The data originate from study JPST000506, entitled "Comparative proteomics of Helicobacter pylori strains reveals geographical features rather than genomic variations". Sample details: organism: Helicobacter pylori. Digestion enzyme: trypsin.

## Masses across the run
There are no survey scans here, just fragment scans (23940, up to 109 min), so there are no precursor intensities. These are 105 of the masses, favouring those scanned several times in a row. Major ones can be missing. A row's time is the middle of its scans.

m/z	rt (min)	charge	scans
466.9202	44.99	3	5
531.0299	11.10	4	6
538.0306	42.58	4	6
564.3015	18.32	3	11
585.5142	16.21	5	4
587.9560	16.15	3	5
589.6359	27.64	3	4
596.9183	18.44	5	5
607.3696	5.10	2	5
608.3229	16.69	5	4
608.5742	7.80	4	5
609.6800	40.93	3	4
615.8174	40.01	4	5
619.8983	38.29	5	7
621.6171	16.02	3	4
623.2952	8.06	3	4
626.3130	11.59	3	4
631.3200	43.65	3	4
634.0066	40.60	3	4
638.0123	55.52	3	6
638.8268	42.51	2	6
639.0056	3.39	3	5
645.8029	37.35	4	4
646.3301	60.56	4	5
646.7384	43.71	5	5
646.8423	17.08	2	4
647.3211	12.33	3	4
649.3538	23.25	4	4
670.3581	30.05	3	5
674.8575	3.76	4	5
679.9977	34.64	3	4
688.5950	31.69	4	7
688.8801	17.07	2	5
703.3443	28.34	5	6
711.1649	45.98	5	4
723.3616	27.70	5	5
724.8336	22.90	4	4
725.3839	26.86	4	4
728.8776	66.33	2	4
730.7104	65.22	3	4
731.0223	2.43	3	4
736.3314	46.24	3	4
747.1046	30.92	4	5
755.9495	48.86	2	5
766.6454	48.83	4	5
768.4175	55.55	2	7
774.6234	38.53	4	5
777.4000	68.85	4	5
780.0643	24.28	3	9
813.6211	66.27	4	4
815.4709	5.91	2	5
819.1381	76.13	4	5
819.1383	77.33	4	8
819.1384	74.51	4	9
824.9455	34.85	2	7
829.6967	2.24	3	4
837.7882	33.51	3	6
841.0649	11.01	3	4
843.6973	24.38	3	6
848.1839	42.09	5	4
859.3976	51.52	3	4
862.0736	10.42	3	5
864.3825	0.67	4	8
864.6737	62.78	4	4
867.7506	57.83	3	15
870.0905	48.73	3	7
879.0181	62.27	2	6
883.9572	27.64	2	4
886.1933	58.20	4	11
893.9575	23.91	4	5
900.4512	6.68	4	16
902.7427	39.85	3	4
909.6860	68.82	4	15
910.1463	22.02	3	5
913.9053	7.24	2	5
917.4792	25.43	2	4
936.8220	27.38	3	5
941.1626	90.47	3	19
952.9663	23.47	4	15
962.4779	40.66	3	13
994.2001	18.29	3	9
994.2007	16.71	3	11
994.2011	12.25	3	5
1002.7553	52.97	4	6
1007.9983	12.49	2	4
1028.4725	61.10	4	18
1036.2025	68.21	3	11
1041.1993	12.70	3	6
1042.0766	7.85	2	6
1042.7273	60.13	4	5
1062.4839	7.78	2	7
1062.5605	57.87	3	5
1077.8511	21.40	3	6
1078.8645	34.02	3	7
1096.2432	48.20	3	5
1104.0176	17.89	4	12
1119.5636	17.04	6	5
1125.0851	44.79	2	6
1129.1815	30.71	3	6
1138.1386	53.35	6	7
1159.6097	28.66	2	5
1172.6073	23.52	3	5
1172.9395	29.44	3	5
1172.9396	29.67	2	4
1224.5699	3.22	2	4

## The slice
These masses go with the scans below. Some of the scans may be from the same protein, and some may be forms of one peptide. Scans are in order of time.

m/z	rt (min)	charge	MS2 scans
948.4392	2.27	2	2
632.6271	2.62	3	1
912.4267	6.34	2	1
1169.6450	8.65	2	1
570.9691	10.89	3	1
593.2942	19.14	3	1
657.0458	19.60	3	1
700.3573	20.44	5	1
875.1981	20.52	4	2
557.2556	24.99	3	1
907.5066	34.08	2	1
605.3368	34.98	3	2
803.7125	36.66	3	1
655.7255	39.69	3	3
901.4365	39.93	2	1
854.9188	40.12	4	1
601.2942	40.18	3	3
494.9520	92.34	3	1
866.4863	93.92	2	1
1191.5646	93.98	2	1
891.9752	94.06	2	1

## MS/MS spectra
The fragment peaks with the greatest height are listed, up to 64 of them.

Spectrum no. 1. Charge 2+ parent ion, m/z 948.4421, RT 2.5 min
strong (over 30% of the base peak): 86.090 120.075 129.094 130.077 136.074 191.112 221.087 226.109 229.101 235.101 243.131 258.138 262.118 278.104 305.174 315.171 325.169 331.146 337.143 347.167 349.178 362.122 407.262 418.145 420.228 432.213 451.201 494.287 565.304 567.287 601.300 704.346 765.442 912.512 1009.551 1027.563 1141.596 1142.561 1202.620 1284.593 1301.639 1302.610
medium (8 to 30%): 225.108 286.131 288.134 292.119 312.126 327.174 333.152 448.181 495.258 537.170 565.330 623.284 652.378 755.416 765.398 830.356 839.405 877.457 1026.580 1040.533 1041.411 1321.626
Fragment matches: 136.074 imm(Y) | 407.262 y3 | 565.330 y5 | 765.442 y7 | 839.405 y15++ | 912.512 y8 | 1009.551 y9-H2O | 1027.563 y9 | 1141.596 y10 | 1284.593 y11-NH3 | 1301.639 y11
Proposed peptides:
1. FAYGGVC(+57.02)NN(+0.98)FSIASFLK (0.80)
2. FAYGGVC(+57.02)N(+0.98)NFSIASFLK (0.20)

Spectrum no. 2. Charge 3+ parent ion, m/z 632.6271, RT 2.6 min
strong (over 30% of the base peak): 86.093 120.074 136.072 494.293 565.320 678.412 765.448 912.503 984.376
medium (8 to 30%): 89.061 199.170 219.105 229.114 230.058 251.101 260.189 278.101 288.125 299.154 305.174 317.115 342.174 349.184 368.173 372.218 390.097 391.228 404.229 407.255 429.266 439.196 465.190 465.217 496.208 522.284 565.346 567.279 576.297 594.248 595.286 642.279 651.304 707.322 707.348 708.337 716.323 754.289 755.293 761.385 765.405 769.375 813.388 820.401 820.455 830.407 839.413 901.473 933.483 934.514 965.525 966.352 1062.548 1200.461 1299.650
Fragment matches: 407.255 y3 | 439.196 b4 | 494.293 y4 | 496.208 b5 | 565.346 y5 | 595.286 b6 | 651.304 y11++ | 678.412 y6 | 765.448 y7 | 830.407 y15-H2O++ | 839.413 y15++ | 912.503 y8 | 966.352 b9-H2O | 984.376 b9 | 1200.461 b11-H2O
Proposed peptides:
1. FAYGGVC(+57.02)NN(+0.98)FSIASFLK (0.55)
2. FAYGGVC(+57.02)N(+0.98)NFSIASFLK (0.40)

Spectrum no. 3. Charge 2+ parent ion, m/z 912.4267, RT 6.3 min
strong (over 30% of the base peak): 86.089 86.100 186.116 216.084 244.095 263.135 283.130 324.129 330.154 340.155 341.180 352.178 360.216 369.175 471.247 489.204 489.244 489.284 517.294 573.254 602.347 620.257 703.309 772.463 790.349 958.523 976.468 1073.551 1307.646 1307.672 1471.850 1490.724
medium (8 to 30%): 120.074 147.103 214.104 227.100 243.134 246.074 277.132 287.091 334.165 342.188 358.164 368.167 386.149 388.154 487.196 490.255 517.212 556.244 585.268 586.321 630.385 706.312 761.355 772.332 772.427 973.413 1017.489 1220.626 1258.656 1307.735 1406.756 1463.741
Fragment matches: 471.247 y4-H2O | 517.212 b6 | 602.347 y5 | 772.463 y7 | 958.523 y8 | 1073.551 y9 | 1220.626 y10 | 1307.672 y11 | 1406.756 y12 | 1463.741 y13
Proposed peptides:
1. MGGN(+0.98)GVSFDWGILENVK (0.55)
2. MGGNGVSFDWGILENVK isolated at M+1 (0.30)

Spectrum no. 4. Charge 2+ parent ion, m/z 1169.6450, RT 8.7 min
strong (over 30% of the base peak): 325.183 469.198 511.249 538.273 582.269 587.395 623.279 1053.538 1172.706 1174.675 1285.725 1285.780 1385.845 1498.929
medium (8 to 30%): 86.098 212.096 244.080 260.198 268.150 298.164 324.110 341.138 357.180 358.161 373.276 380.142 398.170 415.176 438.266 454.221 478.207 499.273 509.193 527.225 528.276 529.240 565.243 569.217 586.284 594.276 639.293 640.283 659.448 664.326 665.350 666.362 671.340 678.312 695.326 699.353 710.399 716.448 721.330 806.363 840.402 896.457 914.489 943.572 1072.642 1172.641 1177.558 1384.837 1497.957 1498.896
Fragment matches: 86.098 imm(L/I) | 260.198 y2 | 373.276 y3 | 695.326 b7-H2O | 943.572 y9 | 1053.538 b10 | 1172.706 y11 | 1285.780 y12 | 1384.837 y13
Proposed peptides:
1. TTLGPNEQLVLTQDLGALTIIK (0.90)

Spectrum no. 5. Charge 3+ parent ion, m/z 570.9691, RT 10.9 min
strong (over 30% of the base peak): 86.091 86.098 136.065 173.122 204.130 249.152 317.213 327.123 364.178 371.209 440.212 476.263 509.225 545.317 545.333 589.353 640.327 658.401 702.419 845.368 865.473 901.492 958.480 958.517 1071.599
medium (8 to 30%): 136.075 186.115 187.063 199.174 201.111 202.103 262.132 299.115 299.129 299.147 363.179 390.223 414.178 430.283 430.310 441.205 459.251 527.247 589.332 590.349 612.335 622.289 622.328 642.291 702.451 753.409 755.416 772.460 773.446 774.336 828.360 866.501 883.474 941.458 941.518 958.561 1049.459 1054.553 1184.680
Fragment matches: nothing assigned
Proposed peptides: no peptide assigned

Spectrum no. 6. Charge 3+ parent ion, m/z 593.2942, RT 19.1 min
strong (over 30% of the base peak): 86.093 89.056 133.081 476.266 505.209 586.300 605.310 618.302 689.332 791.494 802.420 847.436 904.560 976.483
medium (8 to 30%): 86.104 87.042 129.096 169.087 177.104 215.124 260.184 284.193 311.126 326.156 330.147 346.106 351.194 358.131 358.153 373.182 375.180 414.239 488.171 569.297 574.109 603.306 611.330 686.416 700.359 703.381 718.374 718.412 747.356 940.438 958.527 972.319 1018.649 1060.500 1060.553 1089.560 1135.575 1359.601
Fragment matches: 351.194 y6-NH3++ | 358.153 b2 | 476.266 y4 | 505.209 b3 | 605.310 y5 | 618.302 b4 | 689.332 b5 | 718.412 y6 | 802.420 b6 | 847.436 y7 | 976.483 y8 | 1060.500 b8 | 1089.560 y9
Proposed peptides:
1. H(+57.02)YFLALEEIESEIK (0.40)
2. (+57.02)-HYFLALEEIESEIK (0.35)
3. another sequence or form (0.25)

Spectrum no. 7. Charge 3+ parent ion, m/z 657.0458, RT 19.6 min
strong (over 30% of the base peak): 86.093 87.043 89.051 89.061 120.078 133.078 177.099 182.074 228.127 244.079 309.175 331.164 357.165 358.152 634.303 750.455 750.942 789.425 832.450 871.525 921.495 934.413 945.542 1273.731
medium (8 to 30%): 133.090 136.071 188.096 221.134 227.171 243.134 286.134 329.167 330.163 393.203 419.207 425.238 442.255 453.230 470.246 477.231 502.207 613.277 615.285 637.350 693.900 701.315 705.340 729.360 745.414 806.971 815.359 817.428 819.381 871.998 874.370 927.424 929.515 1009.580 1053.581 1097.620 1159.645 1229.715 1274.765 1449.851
Fragment matches: 453.230 b4-NH3 | 693.900 y12++ | 750.455 y13++ | 832.450 y7 | 871.525 y15++ | 945.542 y8 | 1273.731 y11
Proposed peptides:
1. LNEIILNTILSTLNNRK (0.90)

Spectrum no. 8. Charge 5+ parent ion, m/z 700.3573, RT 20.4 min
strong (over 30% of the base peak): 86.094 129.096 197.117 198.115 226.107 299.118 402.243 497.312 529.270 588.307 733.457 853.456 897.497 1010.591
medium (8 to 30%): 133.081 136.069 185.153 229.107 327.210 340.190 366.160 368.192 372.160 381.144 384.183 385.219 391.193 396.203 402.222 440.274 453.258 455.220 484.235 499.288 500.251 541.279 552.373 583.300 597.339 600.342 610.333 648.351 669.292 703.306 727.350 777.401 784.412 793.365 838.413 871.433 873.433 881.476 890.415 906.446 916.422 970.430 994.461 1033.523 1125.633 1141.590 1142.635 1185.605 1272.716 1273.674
Fragment matches: 86.094 imm(L/I) | 327.210 y3-H2O | 385.219 y4-NH3 | 391.193 internal KFD | 402.243 y4 | 497.312 b6 | 500.251 y5-NH3 | 588.307 y6 | 610.333 b7-H2O | 853.456 b9 | 897.497 y9 | 1010.591 y10 | 1125.633 y11 | 1185.605 y22-H2O++ | 1272.716 y12 | 1273.674 y24++
Proposed peptides:
1. IVAGVGMPQVSAIDNC(+57.02)VEVASKFDIPVIADGGIR (0.90)

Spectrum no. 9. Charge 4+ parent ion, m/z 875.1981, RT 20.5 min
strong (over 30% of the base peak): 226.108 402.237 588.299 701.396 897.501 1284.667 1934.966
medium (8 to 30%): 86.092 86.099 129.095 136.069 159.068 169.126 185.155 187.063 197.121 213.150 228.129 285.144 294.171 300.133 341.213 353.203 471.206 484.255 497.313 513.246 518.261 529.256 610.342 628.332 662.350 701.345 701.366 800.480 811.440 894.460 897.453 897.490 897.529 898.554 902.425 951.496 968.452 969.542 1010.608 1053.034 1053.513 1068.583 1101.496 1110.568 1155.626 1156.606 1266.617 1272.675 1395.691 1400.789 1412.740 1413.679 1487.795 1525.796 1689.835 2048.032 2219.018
The same neutral mass as scan 8, in a different charge state and at about the same time. Recurring here: that scan's b6, y6 and y10.
Fragment matches: 86.099 imm(L/I) | 341.213 b4 | 497.313 b6 | 588.299 y6 | 610.342 b7-H2O | 628.332 y12-NH3++ | 701.396 y7 | 897.529 y9 | 1010.608 y10 | 1272.675 y12 | 1400.789 y13 | 1487.795 y14
Proposed peptides:
1. IVAGVGMPQVSAIDNC(+57.02)VEVASKFDIPVIADGGIR (0.90)

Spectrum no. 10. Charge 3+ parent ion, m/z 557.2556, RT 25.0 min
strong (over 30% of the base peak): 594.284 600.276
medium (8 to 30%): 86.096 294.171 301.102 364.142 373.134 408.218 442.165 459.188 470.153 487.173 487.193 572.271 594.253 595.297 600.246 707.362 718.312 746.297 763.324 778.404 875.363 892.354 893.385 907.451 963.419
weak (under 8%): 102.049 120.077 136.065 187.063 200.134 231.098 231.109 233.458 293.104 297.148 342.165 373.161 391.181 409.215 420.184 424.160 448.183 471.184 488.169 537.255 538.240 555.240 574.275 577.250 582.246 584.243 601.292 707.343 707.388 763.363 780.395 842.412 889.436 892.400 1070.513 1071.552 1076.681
Fragment matches: 86.096 imm(L/I) | 231.109 a2 | 408.218 y3 | 448.183 internal GENF | 487.193 b4 | 577.250 y5-NH3 | 594.284 y5 | 600.276 b5 | 707.362 y6 | 778.404 y7 | 875.363 b7-NH3 | 889.436 y8-H2O | 907.451 y8 | 963.419 b8 | 1070.513 y9
Proposed peptides:
1. (-17.03)-QFNNLYEALGENFK (0.99)

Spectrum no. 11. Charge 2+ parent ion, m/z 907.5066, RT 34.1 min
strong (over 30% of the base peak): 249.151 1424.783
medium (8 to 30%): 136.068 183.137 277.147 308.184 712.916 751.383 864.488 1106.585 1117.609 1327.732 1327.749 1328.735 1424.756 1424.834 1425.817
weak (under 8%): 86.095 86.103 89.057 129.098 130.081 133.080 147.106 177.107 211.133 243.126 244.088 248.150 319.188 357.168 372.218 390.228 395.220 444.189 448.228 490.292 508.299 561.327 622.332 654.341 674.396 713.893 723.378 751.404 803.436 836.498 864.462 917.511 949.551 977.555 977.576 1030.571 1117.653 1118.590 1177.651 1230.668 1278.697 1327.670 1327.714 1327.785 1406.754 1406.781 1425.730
Fragment matches: 86.095 imm(L/I) | 561.327 y5 | 654.341 internal PLSLNE | 674.396 y6 | 712.916 y13++ | 803.436 y7 | 917.511 y8 | 1030.571 y9 | 1117.609 y10 | 1327.749 y12 | 1406.781 y13-H2O | 1424.783 y13
Proposed peptides:
1. YILPPLSLNEILEATK (0.99)

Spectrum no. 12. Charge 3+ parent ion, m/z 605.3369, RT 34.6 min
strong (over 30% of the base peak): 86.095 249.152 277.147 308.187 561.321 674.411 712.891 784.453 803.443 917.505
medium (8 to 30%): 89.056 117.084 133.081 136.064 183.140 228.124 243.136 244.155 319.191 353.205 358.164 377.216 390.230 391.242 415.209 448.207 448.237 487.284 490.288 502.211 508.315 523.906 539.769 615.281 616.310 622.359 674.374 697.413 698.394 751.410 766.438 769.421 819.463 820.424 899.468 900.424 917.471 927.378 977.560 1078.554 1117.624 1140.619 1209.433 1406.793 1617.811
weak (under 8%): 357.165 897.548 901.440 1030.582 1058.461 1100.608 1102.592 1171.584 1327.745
Same neutral mass as scan 11, at another charge. The peaks in common include that scan's y5, y6, y7, y8, y9, y10 and y12.
Fragment matches: 86.095 imm(L/I) | 319.191 y3 | 390.230 b3 | 448.237 y4 | 487.284 b4 | 561.321 y5 | 674.411 y6 | 697.413 b6 | 712.891 y13++ | 766.438 b7-H2O | 784.453 b7 | 803.443 y7 | 897.548 b8 | 899.468 y8-H2O | 917.505 y8 | 1030.582 y9 | 1117.624 y10 | 1140.619 b10 | 1327.745 y12 | 1406.793 y13-H2O
Proposed peptides:
1. YILPPLSLNEILEATK (0.99)

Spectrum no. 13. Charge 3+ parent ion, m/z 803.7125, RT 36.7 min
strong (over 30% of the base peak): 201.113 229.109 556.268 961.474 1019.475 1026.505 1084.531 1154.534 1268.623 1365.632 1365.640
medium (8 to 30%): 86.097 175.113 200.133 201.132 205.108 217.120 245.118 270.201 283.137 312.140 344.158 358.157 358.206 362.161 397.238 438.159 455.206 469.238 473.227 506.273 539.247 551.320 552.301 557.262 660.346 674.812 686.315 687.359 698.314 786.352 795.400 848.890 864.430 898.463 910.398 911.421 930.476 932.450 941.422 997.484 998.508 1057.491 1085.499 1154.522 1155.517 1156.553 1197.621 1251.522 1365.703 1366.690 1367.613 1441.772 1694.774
Fragment matches: 86.097 imm(L/I) | 358.157 b3 | 455.206 b4 | 551.320 y4 | 674.812 y11-NH3++ | 795.400 y6 | 1026.505 y17++ | 1057.491 y8 | 1154.534 y9 | 1365.640 y11 | 1694.774 y14
Proposed peptides:
1. DIEPFLDTIPNPFDEDFTKR (0.90)

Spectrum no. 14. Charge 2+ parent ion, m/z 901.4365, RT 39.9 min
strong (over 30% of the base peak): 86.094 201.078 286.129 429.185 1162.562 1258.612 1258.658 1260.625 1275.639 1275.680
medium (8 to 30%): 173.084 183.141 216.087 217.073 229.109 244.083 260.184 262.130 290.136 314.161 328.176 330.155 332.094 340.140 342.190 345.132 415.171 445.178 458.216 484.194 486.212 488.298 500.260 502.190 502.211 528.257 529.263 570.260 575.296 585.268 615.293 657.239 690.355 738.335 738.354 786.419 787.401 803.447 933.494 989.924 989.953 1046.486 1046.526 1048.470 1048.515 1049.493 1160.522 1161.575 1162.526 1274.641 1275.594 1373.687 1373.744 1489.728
Fragment matches: 86.094 imm(L/I) | 488.298 y4 | 528.257 b5 | 690.355 y6 | 738.354 b7-H2O | 786.419 y7-NH3 | 803.447 y7 | 1046.526 y9 | 1161.575 y10 | 1274.641 y11 | 1373.687 y12
Proposed peptides:
1. AEIDVLDNELSDLLDK (0.90)

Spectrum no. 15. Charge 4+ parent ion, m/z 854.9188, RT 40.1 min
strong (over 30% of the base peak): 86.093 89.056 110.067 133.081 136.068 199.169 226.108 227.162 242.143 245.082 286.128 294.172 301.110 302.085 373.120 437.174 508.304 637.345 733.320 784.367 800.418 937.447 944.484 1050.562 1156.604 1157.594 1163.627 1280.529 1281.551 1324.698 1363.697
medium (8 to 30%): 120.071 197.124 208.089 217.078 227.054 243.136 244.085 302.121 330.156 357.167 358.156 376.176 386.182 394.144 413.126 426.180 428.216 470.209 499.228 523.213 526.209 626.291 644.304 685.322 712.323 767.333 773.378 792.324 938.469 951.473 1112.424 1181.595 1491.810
Fragment matches: 508.304 y4 | 637.345 y5 | 800.418 y6 | 944.484 y16++ | 1050.562 y8 | 1163.627 y9 | 1491.810 y12
Proposed peptides:
1. ILQDEGIEFVFTHANNPQEALLHYETLFK (0.90)

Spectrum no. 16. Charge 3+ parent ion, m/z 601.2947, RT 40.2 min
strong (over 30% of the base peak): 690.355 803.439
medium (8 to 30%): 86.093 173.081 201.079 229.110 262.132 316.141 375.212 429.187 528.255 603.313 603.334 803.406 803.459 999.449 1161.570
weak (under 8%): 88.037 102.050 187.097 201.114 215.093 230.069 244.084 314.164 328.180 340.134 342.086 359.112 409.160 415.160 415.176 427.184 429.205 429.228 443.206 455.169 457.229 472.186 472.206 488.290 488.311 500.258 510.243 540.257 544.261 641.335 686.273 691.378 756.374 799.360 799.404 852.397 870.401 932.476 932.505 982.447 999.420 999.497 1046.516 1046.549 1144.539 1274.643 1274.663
Same neutral mass as scan 14, at another charge and at about the same time. Recurring here: scan 14's y6, y7, y9, y10 and y11.
Fragment matches: 429.205 b4 | 457.229 internal EIDV | 472.206 internal LDNE | 488.311 y4 | 603.334 y5 | 690.355 y6 | 756.374 b7 | 803.459 y7 | 852.397 b8-H2O | 932.505 y8 | 982.447 b9-NH3 | 999.449 b9 | 1046.549 y9 | 1144.539 y10-NH3 | 1161.570 y10 | 1274.643 y11
Proposed peptides:
1. AEIDVLDNELSDLLDK (0.99)

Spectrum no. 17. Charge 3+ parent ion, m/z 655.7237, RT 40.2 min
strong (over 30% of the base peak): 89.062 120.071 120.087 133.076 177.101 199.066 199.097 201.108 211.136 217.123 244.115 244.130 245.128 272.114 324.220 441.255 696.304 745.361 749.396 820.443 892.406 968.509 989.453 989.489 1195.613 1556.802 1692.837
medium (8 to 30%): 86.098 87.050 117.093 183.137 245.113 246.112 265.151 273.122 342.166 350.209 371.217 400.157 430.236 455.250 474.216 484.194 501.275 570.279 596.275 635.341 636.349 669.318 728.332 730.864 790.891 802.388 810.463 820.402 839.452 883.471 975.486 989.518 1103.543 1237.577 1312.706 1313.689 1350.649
Fragment matches: nothing assigned
Proposed peptides: unknown

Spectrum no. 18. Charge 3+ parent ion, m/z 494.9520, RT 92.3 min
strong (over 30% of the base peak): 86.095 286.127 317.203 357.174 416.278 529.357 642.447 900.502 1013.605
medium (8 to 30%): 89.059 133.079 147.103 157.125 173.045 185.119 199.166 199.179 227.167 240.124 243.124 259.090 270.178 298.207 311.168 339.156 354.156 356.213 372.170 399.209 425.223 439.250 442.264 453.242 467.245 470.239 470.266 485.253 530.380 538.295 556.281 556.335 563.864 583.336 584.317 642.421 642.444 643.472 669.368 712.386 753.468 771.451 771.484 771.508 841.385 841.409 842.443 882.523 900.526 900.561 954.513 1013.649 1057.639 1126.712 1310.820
Fragment matches: nothing assigned
Proposed peptides: no reliable match

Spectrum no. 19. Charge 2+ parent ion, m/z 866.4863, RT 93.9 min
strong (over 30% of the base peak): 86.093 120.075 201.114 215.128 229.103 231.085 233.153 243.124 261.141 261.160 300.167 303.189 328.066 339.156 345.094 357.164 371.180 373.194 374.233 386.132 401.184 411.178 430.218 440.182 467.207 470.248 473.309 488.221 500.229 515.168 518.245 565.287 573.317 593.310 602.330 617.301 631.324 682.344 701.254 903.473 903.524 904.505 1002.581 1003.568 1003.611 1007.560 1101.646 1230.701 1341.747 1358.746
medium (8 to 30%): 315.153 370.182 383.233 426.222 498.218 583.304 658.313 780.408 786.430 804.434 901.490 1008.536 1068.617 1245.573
Fragment matches: 261.160 b2 | 473.309 y5 | 903.524 y9 | 1002.581 y10 | 1101.646 y11 | 1230.701 y12 | 1341.747 y13-NH3 | 1358.746 y13
Proposed peptides:
1. IFIQEVVSTLEGLVGK (0.90)

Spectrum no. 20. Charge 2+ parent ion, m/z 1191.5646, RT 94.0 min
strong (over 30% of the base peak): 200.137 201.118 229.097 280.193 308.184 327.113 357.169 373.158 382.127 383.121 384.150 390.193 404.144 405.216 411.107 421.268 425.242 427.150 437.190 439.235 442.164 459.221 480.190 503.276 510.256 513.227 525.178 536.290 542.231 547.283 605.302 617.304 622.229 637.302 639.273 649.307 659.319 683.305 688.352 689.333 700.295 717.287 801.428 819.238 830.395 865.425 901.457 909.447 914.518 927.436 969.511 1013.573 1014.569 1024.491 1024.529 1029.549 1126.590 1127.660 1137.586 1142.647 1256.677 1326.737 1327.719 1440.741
Fragment matches: 390.193 y3 | 427.150 b4-H2O | 503.276 y4 | 525.178 b5-NH3 | 542.231 b5 | 622.229 b6-NH3 | 639.273 b6 | 688.352 y6 | 801.428 y7 | 865.425 b8 | 914.518 y8 | 969.511 y17++ | 1029.549 y9 | 1142.647 y10 | 1256.677 y11-NH3
Proposed peptides:
1. ESNNPPLIDEMLDLLANINEK (0.90)

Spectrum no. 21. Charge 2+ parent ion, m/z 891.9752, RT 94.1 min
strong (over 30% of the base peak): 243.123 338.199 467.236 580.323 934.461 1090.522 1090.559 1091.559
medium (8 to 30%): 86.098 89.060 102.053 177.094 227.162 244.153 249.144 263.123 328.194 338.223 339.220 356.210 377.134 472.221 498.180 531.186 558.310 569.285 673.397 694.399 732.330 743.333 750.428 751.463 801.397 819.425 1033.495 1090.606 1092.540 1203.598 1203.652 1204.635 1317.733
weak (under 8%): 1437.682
Fragment matches: 86.098 imm(L/I) | 102.053 imm(E) | 338.199 b3 | 558.310 y5 | 580.323 b5 | 750.428 b7 | 819.425 y7 | 934.461 y8 | 1090.559 y10 | 1203.652 y11
Proposed peptides:
1. (-17.03)-QILELIGVDFNLNSPK (0.90)

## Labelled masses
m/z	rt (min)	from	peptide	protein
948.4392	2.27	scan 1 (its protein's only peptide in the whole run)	FAYGGVC(+57.02)NN(+0.98)FSIASFLK (site uncertain)	Valyl-tRNA synthetase (A0AB36KH43) (rests on one peptide)
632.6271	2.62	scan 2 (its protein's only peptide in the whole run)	FAYGGVC(+57.02)NN(+0.98)FSIASFLK (site uncertain)	Valyl-tRNA synthetase (A0AB36KH43) (rests on one peptide)
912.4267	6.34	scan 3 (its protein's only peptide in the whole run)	MGGN(+0.98)GVSFDWGILENVK (uncertain)	trpC (rests on one peptide)
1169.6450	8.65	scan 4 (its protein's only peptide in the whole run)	TTLGPNEQLVLTQDLGALTIIK	a variant or close relative of yidC (rests on one peptide)
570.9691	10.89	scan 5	unlabelled	-
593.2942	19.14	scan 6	H(+57.02)YFLALEEIESEIK (only a guess)	mannose-1-phosphate guanylyltransferase (A0A7K1NZY4), if the peptide is right
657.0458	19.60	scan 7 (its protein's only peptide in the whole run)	LNEIILNTILSTLNNRK	hemH (rests on one peptide)
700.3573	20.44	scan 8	IVAGVGMPQVSAIDNC(+57.02)VEVASKFDIPVIADGGIR	guaB
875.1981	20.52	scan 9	IVAGVGMPQVSAIDNC(+57.02)VEVASKFDIPVIADGGIR	guaB
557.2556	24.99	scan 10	(-17.03)-QFNNLYEALGENFK	ygiC
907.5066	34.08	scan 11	YILPPLSLNEILEATK	Fis family transcriptional regulator (A0ABD6QWN7)
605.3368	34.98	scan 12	YILPPLSLNEILEATK	Fis family transcriptional regulator (A0ABD6QWN7)
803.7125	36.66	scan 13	DIEPFLDTIPNPFDEDFTKR	Glycosyltransferase family 8 protein (A0A7K1P199)
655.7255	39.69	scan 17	unlabelled	-
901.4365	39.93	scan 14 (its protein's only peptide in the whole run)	AEIDVLDNELSDLLDK	a variant or close relative of chorismate mutase (A0A086RSR3) (rests on one peptide)
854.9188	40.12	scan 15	ILQDEGIEFVFTHANNPQEALLHYETLFK	a variant or close relative of Protein hydE (A0A7K1P1W0)
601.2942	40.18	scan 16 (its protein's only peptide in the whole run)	AEIDVLDNELSDLLDK	a variant or close relative of chorismate mutase (A0A086RSR3) (rests on one peptide)
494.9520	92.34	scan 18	unlabelled	-
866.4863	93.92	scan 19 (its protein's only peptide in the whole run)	IFIQEVVSTLEGLVGK	fliY (rests on one peptide)
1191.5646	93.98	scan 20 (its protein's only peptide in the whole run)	ESNNPPLIDEMLDLLANINEK	Arginine decarboxylase (A0A1Q2SC90) (rests on one peptide)
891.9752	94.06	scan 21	(-17.03)-QILELIGVDFNLNSPK	polA